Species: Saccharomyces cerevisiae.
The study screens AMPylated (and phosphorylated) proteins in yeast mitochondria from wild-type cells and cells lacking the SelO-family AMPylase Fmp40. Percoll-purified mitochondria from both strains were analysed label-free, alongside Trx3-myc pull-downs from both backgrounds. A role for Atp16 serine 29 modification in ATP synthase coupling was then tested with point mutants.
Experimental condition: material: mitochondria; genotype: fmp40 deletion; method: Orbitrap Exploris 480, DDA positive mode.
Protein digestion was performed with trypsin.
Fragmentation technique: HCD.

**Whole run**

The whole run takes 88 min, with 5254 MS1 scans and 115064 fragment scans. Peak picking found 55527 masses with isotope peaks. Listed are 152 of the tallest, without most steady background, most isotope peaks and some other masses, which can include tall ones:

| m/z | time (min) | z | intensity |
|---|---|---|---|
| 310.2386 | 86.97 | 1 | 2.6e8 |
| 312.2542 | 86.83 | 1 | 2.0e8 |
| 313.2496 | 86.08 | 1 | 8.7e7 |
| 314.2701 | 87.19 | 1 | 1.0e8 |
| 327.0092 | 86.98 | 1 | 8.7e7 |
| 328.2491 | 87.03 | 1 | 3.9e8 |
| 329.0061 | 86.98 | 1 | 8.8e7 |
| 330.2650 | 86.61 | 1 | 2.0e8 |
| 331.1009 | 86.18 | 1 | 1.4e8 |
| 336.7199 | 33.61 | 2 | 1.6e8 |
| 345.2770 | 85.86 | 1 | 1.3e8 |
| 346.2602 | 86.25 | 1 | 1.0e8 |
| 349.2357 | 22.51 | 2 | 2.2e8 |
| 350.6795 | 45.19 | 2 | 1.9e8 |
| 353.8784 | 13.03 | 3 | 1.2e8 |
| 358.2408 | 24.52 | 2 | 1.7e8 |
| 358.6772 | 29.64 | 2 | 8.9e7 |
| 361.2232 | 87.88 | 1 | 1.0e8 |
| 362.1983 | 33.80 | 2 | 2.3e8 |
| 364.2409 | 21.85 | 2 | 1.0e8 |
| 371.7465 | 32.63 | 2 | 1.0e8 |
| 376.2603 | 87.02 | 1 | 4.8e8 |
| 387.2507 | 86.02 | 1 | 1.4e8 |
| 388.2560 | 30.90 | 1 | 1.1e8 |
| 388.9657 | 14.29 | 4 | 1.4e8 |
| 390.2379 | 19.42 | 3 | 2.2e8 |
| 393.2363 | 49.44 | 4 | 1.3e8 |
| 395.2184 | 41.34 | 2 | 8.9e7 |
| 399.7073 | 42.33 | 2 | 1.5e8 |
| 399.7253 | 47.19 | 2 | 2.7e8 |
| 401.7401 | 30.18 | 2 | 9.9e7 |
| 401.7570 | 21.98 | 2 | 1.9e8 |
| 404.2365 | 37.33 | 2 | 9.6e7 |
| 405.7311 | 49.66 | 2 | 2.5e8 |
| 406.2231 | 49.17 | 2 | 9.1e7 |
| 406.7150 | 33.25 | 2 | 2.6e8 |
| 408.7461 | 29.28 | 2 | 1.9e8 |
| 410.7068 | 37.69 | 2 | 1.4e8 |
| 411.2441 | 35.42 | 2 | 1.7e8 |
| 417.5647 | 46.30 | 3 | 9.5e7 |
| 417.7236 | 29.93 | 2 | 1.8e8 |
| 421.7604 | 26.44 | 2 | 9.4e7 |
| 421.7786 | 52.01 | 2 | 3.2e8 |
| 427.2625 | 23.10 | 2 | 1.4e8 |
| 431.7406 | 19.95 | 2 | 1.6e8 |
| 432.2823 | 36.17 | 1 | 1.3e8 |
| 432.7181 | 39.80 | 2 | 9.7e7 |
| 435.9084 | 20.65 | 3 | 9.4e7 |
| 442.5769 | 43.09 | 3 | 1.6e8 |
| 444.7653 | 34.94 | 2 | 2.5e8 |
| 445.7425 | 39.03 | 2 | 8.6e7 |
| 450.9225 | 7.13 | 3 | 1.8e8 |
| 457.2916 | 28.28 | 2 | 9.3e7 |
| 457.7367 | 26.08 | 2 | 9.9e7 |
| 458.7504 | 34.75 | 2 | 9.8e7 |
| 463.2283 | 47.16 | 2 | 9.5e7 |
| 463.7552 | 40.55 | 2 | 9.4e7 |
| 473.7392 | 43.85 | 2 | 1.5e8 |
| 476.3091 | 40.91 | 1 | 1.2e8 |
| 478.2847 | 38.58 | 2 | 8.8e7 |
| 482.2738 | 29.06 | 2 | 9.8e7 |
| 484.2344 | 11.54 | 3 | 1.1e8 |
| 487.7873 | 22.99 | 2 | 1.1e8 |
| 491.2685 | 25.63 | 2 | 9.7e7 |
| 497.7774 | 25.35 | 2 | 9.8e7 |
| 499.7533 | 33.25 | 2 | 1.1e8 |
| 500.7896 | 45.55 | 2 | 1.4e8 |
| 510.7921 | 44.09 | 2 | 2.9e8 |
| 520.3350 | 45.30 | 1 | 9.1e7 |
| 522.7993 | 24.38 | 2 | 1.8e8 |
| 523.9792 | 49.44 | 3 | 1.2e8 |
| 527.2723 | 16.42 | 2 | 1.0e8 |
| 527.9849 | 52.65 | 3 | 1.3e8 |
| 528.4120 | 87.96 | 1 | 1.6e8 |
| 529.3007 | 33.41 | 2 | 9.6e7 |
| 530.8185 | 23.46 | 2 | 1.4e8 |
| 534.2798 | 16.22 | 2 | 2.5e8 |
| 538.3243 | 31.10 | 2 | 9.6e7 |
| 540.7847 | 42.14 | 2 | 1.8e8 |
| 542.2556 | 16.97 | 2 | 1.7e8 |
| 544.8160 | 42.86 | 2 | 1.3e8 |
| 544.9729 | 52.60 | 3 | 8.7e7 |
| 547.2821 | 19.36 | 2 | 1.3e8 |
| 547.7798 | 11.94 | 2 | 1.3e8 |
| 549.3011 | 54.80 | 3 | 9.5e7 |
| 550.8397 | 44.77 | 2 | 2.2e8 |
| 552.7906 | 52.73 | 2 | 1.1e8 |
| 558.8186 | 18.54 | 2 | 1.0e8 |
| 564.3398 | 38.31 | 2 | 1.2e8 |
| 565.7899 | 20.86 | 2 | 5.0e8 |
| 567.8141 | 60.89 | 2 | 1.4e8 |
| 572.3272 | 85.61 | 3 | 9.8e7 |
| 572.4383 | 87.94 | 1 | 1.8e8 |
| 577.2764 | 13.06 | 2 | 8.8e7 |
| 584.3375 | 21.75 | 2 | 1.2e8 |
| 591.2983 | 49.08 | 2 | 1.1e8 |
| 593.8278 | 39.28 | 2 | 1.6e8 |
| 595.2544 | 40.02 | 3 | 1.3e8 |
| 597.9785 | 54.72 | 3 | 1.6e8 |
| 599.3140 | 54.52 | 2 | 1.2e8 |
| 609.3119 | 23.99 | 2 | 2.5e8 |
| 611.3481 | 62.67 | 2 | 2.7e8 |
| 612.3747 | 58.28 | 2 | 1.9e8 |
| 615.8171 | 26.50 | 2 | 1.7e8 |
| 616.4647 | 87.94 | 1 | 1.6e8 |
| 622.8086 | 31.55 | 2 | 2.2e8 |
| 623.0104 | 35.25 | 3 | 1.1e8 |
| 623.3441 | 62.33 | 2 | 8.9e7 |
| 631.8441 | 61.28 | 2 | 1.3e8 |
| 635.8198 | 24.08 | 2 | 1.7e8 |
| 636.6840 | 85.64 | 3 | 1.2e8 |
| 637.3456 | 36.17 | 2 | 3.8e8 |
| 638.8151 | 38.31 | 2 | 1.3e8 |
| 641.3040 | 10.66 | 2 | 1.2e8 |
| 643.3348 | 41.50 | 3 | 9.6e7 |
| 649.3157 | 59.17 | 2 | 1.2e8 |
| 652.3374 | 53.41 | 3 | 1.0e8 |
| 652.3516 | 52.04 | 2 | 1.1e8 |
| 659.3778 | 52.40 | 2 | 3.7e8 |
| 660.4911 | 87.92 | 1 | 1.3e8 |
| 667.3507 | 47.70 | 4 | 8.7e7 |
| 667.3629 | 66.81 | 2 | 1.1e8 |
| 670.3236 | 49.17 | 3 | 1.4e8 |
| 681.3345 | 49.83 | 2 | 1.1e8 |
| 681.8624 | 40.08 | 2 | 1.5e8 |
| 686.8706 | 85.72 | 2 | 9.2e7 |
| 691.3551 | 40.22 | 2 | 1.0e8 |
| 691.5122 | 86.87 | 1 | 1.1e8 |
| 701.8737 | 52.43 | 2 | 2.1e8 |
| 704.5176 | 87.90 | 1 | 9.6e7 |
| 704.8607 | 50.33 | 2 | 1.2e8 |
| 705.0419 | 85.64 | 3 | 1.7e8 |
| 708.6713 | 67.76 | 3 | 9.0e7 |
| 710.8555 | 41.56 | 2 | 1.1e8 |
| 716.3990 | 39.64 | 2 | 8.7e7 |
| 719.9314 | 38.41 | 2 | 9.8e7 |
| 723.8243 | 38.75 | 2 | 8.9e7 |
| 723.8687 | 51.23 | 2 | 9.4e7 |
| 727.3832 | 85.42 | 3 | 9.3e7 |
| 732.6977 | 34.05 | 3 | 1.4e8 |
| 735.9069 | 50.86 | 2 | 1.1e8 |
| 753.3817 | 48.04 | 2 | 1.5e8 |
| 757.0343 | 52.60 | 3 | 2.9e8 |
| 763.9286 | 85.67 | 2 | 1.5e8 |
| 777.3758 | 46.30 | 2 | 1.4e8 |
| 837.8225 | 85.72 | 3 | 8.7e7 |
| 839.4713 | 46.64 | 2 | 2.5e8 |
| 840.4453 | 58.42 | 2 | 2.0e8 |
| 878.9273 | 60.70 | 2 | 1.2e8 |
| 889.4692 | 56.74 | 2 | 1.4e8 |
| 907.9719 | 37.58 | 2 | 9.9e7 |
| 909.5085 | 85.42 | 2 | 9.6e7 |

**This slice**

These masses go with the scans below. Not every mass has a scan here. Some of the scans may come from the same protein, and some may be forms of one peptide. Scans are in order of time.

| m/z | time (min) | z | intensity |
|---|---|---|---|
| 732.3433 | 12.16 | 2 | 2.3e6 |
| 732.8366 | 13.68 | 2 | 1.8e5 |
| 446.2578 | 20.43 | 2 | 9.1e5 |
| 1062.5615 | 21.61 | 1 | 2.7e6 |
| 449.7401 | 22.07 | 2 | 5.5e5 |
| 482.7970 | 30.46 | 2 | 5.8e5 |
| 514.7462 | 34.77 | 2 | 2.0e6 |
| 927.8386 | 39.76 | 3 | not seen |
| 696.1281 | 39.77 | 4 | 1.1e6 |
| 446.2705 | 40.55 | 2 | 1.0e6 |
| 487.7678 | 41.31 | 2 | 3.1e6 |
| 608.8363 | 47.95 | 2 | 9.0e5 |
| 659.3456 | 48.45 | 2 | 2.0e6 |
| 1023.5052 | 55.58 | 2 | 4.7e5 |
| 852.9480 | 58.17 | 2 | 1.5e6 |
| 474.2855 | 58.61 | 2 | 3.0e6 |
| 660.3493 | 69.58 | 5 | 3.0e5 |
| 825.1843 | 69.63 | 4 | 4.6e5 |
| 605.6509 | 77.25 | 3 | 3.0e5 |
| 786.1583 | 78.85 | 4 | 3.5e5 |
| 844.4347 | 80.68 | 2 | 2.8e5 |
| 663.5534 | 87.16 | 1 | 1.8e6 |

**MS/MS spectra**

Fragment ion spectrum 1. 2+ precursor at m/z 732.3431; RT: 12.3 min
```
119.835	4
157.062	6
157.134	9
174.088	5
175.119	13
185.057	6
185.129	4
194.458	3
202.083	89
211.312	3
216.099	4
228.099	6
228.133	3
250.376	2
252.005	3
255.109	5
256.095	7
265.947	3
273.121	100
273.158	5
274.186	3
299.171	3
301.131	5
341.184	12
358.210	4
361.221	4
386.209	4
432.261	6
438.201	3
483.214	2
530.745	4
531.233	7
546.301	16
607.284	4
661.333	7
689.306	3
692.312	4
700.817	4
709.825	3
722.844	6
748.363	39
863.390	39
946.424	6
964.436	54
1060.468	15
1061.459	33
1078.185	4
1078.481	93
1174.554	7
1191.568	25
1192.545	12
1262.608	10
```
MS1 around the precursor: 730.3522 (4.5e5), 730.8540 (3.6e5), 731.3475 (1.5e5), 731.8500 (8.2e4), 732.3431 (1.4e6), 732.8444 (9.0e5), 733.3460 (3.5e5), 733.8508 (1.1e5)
Assignments: 273.121: b3, 1078.481: y10, 202.083: b2, 964.436: y9, 863.390: y8, 748.363: y7, 1061.459: y10-NH3, 1191.568: y11, 546.301: y5, 1060.468: y10-H2O, 175.119: y1, 1262.608: y12, 157.134: int(AL-CO), 531.233: y10-NH3++, 661.333: y6, 256.095: b3-NH3, 185.057: b2-NH3, 946.424: y9-H2O, 432.261: y4, 255.109: b3-H2O, 174.088: a2, 386.209: b4, 361.221: y3, 216.099: int(NT), 185.129: int(AL), 530.745: y10-H2O++, 358.210: a4, 299.171: int(NAL), 274.186: y2
Peptide: SNALNTDSDNASVR
Chance of being right: 0.99
Other possibilities: none close

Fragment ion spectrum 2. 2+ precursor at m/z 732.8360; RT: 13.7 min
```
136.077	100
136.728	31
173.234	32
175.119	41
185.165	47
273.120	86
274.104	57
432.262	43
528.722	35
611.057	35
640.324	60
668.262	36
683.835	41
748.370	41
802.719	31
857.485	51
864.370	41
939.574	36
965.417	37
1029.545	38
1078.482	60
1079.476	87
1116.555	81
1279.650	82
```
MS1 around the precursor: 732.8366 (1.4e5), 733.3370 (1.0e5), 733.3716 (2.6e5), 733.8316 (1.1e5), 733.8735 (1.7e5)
Compared with scan 1, the neutral mass is about 0.99 Da heavier. The peaks in common include scan 1's b3, y1 and y4. Moved by the same mass: scan 1's y8 to 864.370, y9 to 965.417, y10 to 1079.476.
Assignments: 1079.476: y10, 273.120: b3, 274.104: int(N[+0.9840]AS), 432.262: y4, 175.119: y1, 864.370: y8, 965.417: y9
Peptide: SNALNTDSDN[+0.9840]ASVR
Chance of being right: 0.75
Other possibilities: none close

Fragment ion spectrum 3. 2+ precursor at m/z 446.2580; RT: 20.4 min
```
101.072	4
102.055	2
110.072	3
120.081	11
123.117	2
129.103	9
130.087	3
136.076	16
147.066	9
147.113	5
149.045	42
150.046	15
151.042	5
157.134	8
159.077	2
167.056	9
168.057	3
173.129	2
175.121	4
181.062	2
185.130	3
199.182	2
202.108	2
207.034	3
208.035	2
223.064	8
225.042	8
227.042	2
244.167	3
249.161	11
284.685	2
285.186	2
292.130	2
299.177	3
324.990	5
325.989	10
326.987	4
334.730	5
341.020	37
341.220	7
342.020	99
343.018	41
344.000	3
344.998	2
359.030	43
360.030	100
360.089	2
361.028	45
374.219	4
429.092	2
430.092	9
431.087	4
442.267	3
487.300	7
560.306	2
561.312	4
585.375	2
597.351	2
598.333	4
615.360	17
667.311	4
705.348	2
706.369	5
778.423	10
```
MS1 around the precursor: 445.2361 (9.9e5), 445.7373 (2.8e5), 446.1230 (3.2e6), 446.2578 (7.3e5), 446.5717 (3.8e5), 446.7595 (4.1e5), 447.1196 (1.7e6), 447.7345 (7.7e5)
Assignments: 615.360: y5, 136.076: imm(Y), 249.161: a2, 778.423: y6, 487.300: y4, 175.121: y1, 374.219: y3, 101.072: imm(Q), 598.333: y5-NH3
Peptide: IYQLAQR
Chance of being right: 0.90
Other possibilities: none close

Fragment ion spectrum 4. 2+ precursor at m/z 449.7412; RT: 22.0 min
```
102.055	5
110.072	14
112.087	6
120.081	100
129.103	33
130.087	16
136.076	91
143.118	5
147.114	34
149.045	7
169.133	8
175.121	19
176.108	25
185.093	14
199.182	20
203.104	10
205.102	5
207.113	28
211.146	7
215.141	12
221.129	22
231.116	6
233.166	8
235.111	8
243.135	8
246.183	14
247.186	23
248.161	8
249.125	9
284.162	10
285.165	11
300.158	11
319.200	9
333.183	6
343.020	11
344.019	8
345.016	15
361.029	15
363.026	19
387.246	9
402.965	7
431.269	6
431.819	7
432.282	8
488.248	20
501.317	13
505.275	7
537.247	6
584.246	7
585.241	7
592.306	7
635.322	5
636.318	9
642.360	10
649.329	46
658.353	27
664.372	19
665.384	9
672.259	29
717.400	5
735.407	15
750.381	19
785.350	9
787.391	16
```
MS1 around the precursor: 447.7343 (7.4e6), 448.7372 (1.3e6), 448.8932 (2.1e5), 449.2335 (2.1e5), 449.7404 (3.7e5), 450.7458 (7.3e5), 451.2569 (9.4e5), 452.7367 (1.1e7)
Assignments: 136.076: imm(Y), 147.114: y1, 129.103: y1-H2O, 207.113: a2, 664.372: y6, 130.087: y1-NH3, 735.407: y7, 319.200: y3, 235.111: b2, 432.282: y4, 248.161: y2, 717.400: y7-H2O
Peptide: YATMLATK
Chance of being right: 0.99
Other possibilities: none close

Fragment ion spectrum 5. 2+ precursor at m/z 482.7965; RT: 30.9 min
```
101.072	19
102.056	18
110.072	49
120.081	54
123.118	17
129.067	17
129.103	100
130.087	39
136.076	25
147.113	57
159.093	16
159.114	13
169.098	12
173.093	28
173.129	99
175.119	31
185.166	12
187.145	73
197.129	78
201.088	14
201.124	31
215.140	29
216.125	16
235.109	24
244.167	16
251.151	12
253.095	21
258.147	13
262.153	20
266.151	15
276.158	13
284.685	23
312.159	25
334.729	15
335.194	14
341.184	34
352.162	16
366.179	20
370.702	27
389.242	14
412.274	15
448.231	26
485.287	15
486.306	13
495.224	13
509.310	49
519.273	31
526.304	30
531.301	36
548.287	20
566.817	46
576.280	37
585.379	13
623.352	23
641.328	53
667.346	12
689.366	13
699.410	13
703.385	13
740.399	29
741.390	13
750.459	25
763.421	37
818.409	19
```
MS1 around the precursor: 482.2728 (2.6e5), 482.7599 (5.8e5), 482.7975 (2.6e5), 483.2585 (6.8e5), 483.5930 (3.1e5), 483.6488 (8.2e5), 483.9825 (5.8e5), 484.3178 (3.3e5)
Assignments: -
Peptide: unknown

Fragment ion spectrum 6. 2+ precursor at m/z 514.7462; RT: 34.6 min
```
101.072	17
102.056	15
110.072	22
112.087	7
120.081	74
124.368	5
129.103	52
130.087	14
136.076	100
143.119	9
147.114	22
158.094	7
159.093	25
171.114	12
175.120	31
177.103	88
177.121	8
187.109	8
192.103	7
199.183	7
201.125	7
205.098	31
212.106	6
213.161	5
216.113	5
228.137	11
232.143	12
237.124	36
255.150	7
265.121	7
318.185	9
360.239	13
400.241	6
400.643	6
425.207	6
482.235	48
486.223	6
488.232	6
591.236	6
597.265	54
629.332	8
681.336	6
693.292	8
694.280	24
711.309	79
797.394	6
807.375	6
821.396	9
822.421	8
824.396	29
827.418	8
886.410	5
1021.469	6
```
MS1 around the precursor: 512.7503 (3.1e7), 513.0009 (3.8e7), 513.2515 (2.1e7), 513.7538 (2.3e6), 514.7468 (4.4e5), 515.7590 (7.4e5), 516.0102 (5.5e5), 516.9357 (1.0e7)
Assignments: 136.076: imm(Y), 177.103: a2, 711.309: y6, 120.081: imm(F), 597.265: y5, 482.235: y4, 175.120: y1, 205.098: b2, 824.396: y7, 694.280: y6-NH3, 228.137: int(LN), 318.185: b3, 693.292: y6-H2O, 112.087: imm(R-NH3), 158.094: y1-NH3, 807.375: y7-NH3
Peptide: GFLNN[+0.9840]GSYR
Chance of being right: 0.99
Other possibilities: none close

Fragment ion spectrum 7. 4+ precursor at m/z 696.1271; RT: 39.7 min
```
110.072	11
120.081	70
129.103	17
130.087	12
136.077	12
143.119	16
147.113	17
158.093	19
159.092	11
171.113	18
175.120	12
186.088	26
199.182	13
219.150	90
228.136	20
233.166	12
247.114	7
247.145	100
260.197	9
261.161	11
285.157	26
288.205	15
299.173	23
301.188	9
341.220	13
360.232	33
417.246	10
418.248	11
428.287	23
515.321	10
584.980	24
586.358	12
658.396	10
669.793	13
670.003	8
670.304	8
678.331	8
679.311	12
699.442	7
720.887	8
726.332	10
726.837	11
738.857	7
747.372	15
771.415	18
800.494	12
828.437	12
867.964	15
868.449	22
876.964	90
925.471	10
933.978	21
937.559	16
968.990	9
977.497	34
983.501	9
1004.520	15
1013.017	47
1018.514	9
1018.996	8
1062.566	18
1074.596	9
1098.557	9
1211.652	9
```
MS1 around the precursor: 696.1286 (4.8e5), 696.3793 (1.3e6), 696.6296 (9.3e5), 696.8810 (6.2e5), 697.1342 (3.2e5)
Assignments: 247.145: b2, 219.150: a2, 876.964: y16++, 120.081: imm(F), 1013.017: y19++, 977.497: y18++, 360.232: b3, 285.157: int(NAV), 186.088: int(NA), 584.980: y16+++, 428.287: y4, 299.173: int(LNA), 868.449: y16-NH3++, 933.978: y17++, 228.136: int(LN), 158.093: int(NA-CO), 1062.566: y20++, 771.415: y14++, 171.113: int(AV), 129.103: y1-H2O, 147.113: y1, 937.559: y9, 143.119: int(AV-CO), 867.964: y16-H2O++, 1004.520: y19-NH3++, 341.220: y7-H2O++, 828.437: y15++, 130.087: y1-NH3, 233.166: int(FL-CO), 800.494: y8, 586.358: y6, 261.161: int(FL), 110.072: imm(H), 515.321: y5, 925.471: y17-NH3++, 658.396: b6, 1074.596: y10, 968.990: y18-NH3++, 1211.652: y11, 1098.557: b20++, 260.197: y2, 720.887: y13++, 699.442: y7
Peptide: VFLLNAVASNPNTTQHHHTIASPALK
Chance of being right: 0.99
Other possibilities: none close

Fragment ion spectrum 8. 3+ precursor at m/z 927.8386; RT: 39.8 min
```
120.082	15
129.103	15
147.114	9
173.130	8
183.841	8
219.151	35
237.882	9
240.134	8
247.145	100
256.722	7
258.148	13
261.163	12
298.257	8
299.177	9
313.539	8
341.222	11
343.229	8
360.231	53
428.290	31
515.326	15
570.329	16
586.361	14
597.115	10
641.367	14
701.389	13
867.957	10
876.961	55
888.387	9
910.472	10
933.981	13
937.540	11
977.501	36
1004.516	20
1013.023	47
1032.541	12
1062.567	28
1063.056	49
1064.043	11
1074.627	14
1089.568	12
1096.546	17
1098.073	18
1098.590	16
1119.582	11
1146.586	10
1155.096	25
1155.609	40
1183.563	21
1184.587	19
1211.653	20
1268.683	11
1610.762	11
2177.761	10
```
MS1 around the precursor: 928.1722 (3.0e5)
The same neutral mass as scan 7, at another charge and at about the same time. The peaks in common include scan 7's y6, y9, y11, y16++, y17++, y18++, y19++ and y20++.
Assignments: 247.145: b2, 876.961: y16++, 360.231: b3, 1013.023: y19++, 977.501: y18++, 219.151: a2, 428.290: y4, 1062.567: y20++, 1155.096: y22++, 1211.653: y11, 1004.516: y19-NH3++, 1098.073: y21++, 1098.590: b20++, 570.329: b5-NH3, 120.082: imm(F), 129.103: y1-H2O, 515.326: y5, 641.367: b6-NH3, 586.361: y6, 1074.627: y10, 933.981: y17++, 258.148: int(VAS), 1089.568: b20-H2O++, 261.163: int(FL), 341.222: y7-H2O++, 937.540: y9, 1146.586: y22-NH3++, 867.957: y16-H2O++, 147.114: y1, 240.134: int(VAS-H2O)
Peptide: VFLLNAVASNPNTTQHHHTIASPALK
Chance of being right: 0.99
Other possibilities: none close

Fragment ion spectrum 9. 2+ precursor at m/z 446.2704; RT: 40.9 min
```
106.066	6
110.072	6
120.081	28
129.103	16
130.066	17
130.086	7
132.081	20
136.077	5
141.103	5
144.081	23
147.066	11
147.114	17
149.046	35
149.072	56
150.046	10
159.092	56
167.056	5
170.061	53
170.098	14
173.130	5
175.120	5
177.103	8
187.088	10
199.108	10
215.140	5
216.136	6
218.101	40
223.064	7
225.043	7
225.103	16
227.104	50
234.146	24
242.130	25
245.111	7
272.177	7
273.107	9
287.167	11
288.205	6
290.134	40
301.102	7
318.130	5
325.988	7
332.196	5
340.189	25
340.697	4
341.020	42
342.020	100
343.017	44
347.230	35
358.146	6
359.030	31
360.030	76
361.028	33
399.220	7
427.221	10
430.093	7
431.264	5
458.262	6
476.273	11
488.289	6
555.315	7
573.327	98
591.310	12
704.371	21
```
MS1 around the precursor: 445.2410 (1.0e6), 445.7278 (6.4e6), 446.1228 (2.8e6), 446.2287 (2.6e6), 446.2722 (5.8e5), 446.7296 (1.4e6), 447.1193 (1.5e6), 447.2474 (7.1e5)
Assignments: -
Peptide: unassigned

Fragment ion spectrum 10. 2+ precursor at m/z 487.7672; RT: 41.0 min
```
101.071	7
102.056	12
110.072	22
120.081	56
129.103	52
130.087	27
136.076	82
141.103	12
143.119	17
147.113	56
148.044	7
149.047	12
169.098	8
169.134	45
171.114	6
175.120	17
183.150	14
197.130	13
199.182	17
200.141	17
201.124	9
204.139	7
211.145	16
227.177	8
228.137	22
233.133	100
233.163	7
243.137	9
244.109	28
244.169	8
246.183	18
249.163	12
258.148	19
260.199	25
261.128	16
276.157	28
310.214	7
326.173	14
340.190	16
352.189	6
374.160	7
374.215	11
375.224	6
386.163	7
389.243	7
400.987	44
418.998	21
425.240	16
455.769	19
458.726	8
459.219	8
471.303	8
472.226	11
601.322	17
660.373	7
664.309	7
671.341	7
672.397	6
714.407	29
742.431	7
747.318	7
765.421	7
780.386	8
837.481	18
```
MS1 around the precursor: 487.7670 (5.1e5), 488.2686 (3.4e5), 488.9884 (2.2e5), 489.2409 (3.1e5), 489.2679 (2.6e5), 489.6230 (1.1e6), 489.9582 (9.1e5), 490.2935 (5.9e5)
Assignments: 233.133: a2, 147.113: y1, 129.103: y1-H2O, 714.407: y6, 276.157: y2, 130.087: y1-NH3, 455.769: prec-CH4SO++, 258.148: y2-H2O, 601.322: y5, 261.128: b2, 425.240: b4-CH4SO, 340.190: int(PLE), 326.173: int(LDP), 197.130: b2-CH4SO, 102.056: imm(E), 374.215: b3, 310.214: b3-CH4SO, 389.243: y3
Peptide: M[+15.9949]ILDPLEK
Chance of being right: 0.99
Other possibilities: none close

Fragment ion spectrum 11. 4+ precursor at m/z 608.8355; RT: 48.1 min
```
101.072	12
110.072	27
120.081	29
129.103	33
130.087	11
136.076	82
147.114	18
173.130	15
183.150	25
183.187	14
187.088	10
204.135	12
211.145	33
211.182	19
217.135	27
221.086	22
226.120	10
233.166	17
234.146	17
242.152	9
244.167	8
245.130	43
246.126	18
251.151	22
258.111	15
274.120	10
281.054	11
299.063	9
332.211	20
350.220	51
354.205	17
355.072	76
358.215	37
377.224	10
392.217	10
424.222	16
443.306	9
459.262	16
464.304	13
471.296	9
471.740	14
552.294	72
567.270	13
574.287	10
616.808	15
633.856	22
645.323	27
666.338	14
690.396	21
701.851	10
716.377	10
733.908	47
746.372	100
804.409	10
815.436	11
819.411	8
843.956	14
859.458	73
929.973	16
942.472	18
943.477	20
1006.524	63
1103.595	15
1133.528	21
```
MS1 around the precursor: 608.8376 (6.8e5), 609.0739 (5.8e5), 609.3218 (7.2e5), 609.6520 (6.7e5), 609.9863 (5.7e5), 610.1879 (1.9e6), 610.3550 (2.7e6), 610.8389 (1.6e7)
Assignments: -
Peptide: no reliable match

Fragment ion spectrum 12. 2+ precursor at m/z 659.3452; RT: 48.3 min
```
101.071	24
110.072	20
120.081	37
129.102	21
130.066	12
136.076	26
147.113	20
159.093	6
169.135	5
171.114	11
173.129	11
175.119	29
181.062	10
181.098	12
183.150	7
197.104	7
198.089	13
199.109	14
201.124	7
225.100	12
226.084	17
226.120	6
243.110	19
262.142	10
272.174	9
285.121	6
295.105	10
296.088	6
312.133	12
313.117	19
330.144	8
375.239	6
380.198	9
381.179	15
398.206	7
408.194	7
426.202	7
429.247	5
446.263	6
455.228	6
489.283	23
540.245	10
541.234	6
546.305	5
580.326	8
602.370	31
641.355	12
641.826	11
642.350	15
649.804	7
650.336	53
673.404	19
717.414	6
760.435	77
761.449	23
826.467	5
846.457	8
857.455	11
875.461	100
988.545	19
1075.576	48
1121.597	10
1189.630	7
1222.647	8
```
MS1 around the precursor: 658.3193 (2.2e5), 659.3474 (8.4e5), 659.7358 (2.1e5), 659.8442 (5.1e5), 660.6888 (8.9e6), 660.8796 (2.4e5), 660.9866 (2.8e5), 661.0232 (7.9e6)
Assignments: 875.461: y8, 760.435: y7, 650.336: prec-H2O++, 1075.576: y10, 602.370: y5, 175.119: y1, 101.071: a1, 489.283: y4, 988.545: y9, 673.404: y6, 243.110: b2, 313.117: b3-NH3, 226.084: b2-NH3, 312.133: b3-H2O, 225.100: b2-H2O, 857.455: y8-H2O, 173.129: int(SL-CO), 540.245: b5-H2O, 330.144: b3, 1189.630: y11, 201.124: int(SL), 426.202: b4-NH3, 541.234: b5-NH3, 375.239: y3
Peptide: QNSLDSALNSIR
Chance of being right: 0.99
Other possibilities: none close

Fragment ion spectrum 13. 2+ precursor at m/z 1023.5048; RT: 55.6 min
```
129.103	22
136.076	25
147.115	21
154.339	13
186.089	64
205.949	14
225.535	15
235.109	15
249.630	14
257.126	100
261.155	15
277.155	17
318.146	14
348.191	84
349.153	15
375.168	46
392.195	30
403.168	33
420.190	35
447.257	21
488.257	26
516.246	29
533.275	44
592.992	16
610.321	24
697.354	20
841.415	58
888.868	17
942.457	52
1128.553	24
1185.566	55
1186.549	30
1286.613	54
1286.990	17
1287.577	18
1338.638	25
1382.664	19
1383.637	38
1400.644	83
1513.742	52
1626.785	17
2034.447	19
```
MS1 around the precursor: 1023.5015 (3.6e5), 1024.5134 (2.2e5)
Assignments: 257.126: b3, 348.191: y4, 1400.644: y14, 186.089: b2, 841.415: y9, 1185.566: y12, 1286.613: y13, 1513.742: y15, 942.457: y10, 533.275: b5, 1383.637: y14-NH3, 420.190: b4, 403.168: b4-NH3, 392.195: a4, 516.246: b5-NH3, 136.076: imm(Y), 610.321: y6, 1128.553: y11, 129.103: y1-H2O, 447.257: y5, 147.115: y1, 697.354: y7, 1382.664: y14-H2O, 277.155: int(YL), 1626.785: y16, 349.153: int(NAY), 235.109: int(AY), 261.155: y3
Peptide: ANAYLINTGWTGSSYVSGGK
Chance of being right: 0.99
Other possibilities: none close

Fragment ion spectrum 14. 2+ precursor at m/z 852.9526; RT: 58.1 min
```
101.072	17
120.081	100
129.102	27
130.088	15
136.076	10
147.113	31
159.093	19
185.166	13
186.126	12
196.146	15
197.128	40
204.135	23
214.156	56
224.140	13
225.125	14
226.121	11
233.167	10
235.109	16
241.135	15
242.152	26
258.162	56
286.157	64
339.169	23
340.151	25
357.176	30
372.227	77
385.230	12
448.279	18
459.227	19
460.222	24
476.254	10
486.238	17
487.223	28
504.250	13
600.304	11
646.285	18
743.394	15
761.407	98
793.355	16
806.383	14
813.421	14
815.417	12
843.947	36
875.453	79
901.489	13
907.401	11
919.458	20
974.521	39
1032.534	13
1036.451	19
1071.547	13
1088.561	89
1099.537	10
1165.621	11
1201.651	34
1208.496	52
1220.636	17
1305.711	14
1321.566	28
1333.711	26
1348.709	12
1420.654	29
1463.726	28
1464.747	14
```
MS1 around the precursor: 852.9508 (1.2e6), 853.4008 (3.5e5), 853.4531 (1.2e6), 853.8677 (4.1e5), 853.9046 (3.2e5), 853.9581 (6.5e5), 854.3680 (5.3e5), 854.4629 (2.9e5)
Assignments: 120.081: imm(F), 761.407: y7, 1088.561: y10, 875.453: y8, 214.156: a2, 974.521: y9, 843.947: prec-H2O++, 1201.651: y11, 147.113: y1, 357.176: b3, 487.223: b4-NH3, 1463.726: y13, 129.102: y1-H2O, 242.152: b2, 340.151: b3-NH3, 339.169: b3-H2O, 448.279: y4, 486.238: b4-H2O, 101.072: a1, 743.394: y7-H2O, 130.088: y1-NH3, 225.125: b2-NH3, 813.421: b7-NH3, 224.140: b2-H2O, 504.250: b4, 1071.547: y10-NH3, 1348.709: y12, 600.304: b5-NH3, 476.254: a4
Peptide: QLDFINVNPSETSLK
Chance of being right: 0.90
Other possibilities: none close

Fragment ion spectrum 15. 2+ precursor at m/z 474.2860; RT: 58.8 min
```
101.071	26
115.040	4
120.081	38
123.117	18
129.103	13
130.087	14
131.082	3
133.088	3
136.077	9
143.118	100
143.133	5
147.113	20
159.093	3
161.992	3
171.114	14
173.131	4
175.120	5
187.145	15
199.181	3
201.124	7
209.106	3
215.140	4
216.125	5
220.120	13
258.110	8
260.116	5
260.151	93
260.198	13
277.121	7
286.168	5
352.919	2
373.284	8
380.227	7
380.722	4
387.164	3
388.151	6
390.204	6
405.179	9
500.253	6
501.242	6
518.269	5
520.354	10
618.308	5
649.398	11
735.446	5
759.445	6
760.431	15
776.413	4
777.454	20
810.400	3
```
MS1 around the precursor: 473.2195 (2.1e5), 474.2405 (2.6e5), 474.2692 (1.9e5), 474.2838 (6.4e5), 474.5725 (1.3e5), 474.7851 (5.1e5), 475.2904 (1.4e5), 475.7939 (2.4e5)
Assignments: 143.118: a2, 120.081: imm(F), 101.071: imm(Q), 147.113: y1, 777.454: y6, 760.431: y6-NH3, 171.114: b2, 130.087: y1-NH3, 260.198: y2, 129.103: y1-H2O, 649.398: y5, 520.354: y4, 405.179: int(QEF), 258.110: int(QE), 373.284: y3, 380.227: y6-H2O++, 277.121: int(EF), 390.204: int(EFL), 759.445: y6-H2O, 380.722: y6-NH3++
Peptide: GLQEFLLK
Chance of being right: 0.99
Other possibilities: none close

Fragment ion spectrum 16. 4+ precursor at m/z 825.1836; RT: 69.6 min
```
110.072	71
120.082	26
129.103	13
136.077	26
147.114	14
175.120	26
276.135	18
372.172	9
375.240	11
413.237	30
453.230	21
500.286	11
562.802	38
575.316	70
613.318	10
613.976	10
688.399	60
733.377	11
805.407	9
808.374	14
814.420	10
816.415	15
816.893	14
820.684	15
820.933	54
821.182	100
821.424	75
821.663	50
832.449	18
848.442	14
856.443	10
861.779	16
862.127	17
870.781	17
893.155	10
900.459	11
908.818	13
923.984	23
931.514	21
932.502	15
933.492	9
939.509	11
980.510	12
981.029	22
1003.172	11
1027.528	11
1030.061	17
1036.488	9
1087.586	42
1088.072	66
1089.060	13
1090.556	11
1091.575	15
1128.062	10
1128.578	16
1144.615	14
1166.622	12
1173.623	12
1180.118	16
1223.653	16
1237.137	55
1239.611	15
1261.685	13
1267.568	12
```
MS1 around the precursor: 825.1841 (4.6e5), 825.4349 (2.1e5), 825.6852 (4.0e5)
Assignments: 821.182: prec-NH3++++ 13C, 110.072: imm(H), 575.316: y5, 688.399: y6, 1237.137: b23++, 820.933: prec-NH3++++, 1087.586: b19++, 562.802: y11++, 413.237: y7++, 136.077: imm(Y), 175.120: y1, 923.984: b16++, 931.514: b8, 832.449: b7, 870.781: b24+++, 1030.061: b18++, 1180.118: b22++, 1239.611: y12, 820.684: prec-H2O++++, 1144.615: b21++, 980.510: b17++, 939.509: y8, 375.240: y3, 733.377: b6, 814.420: b7-H2O, 613.318: y17+++
Peptide: RWGLGYVVLTTVDRDDLVDGGANHLAETVR
Chance of being right: 0.90
Other possibilities: none close

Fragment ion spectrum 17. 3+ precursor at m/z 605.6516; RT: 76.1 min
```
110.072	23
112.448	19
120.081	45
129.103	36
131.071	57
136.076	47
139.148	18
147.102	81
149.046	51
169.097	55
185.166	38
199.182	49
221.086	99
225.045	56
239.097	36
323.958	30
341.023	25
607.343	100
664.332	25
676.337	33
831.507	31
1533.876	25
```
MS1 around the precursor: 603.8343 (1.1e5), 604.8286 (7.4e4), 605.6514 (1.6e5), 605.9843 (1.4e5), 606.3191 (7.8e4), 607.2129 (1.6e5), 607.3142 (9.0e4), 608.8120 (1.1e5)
Assignments: -
Peptide: not identified

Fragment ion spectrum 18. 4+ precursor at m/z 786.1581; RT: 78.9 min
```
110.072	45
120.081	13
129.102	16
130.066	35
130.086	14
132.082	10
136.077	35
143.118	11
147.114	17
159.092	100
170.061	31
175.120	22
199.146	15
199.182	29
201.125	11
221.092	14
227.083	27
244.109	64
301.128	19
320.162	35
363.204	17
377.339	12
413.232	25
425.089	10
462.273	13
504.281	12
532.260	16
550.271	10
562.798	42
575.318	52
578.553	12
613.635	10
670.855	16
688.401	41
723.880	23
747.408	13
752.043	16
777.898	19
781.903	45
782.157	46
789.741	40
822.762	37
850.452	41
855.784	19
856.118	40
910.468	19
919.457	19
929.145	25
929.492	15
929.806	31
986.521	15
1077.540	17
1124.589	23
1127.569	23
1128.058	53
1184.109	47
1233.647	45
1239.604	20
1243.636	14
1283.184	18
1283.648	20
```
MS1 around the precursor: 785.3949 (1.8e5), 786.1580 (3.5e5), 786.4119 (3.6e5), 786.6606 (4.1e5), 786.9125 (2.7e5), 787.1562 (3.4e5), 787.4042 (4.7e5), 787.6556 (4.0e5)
Relative to scan 16, this peptide measures about 156.10 Da lighter. Recurring here: scan 16's y1, y5, y6, y7++, y11++ and y12.
Assignments: 159.092: imm(W), 244.109: b2, 575.318: y5, 1184.109: y22++, 782.157: prec-NH3++++ 13C, 1233.647: y23++, 781.903: prec-NH3++++, 110.072: imm(H), 562.798: y11++, 688.401: y6, 856.118: y24+++ 13C, 789.741: y22+++, 822.762: y23+++, 320.162: int(GYV), 136.077: imm(Y), 413.232: y7++, 929.145: y26+++, 1124.589: y11, 1127.569: y21++, 175.120: y1, 1239.604: y12, 919.457: y17++, 910.468: y17-H2O++, 855.784: y24+++, 1283.184: y24++, 752.043: y21+++, 199.146: int(VV), 221.092: int(GY), 504.281: y4, 201.125: int(TV)
Peptide: WGLGYVVLTTVDRDDLVDGGANHLAETVR
Chance of being right: 0.99
Other possibilities: none close

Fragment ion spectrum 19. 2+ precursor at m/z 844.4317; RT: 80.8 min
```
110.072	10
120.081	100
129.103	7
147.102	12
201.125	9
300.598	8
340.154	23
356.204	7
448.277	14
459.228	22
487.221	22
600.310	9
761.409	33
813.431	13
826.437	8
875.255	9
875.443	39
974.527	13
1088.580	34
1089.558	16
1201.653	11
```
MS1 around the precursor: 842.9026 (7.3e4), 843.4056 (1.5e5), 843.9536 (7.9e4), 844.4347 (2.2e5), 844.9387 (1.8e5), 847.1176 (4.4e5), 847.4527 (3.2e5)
Compared with scan 14, the neutral mass is about 17.04 Da lighter. Shared peaks include that scan's y4, y7, y8, y9, y10 and y11. Shifted by that mass: that scan's b4 to 487.221.
Assignments: 120.081: imm(F), 875.443: y8, 1088.580: y10, 761.409: y7, 340.154: b3, 459.228: a4, 487.221: b4, 448.277: y4, 813.431: b7, 974.527: y9, 1201.653: y11, 600.310: b5, 201.125: int(SL), 129.103: y1-H2O
Peptide: [-17.0265]-QLDFINVNPSETSLK
Chance of being right: 0.99
Other possibilities: none close

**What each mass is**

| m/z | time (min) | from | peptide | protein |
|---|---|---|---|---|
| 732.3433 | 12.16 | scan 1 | SNALNTDSDNASVR | LIP5 |
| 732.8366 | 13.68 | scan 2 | SNALNTDSDN[+0.9840]ASVR (uncertain) | LIP5, if the peptide is right |
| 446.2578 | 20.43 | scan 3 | IYQLAQR | ARO9 |
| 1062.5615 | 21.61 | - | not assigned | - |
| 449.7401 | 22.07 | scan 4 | YATMLATK | PCK1 |
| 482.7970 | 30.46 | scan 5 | not assigned | - |
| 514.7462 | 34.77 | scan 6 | GFLNN[+0.9840]GSYR | SLS1 |
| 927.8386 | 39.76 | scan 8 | VFLLNAVASNPNTTQHHHTIASPALK | SLS1 |
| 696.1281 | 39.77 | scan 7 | VFLLNAVASNPNTTQHHHTIASPALK | SLS1 |
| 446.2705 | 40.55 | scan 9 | not assigned | - |
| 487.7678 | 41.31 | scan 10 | M[+15.9949]ILDPLEK | LIP5 |
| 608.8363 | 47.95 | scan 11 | not assigned | - |
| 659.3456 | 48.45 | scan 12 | QNSLDSALNSIR | SLS1 |
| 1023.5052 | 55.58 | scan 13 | ANAYLINTGWTGSSYVSGGK | PCK1 |
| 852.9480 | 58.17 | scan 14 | QLDFINVNPSETSLK | SLS1 |
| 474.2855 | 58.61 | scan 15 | GLQEFLLK | SLS1 |
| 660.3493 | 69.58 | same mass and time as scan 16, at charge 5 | RWGLGYVVLTTVDRDDLVDGGANHLAETVR | LIP5 |
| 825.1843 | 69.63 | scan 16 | RWGLGYVVLTTVDRDDLVDGGANHLAETVR | LIP5 |
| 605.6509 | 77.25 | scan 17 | not assigned | - |
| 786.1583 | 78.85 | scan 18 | WGLGYVVLTTVDRDDLVDGGANHLAETVR | LIP5 |
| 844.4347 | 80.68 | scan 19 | [-17.0265]-QLDFINVNPSETSLK | SLS1 |
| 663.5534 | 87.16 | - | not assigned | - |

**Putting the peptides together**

- Scans 1, 10, 16 and 18: 4 peptides of Lipoyl synthase, mitochondrial (LIP5, P32875). These scans cover residues 34-47, 102-109 and 213-242 of its 414 residues. Scan 2 may belong here too.
- Scans 4 and 13: 2 peptides of Phosphoenolpyruvate carboxykinase (ATP) (PCK1, P10963). These scans cover residues 424-431 and 437-456 of its 549 residues.
- Scans 6, 7, 8, 12, 14, 15 and 19: 5 peptides of Sigma-like sequence protein 1, mitochondrial (SLS1, P42900). These scans cover residues 85-96, 293-318, 542-549 and 611-634 of its 643 residues.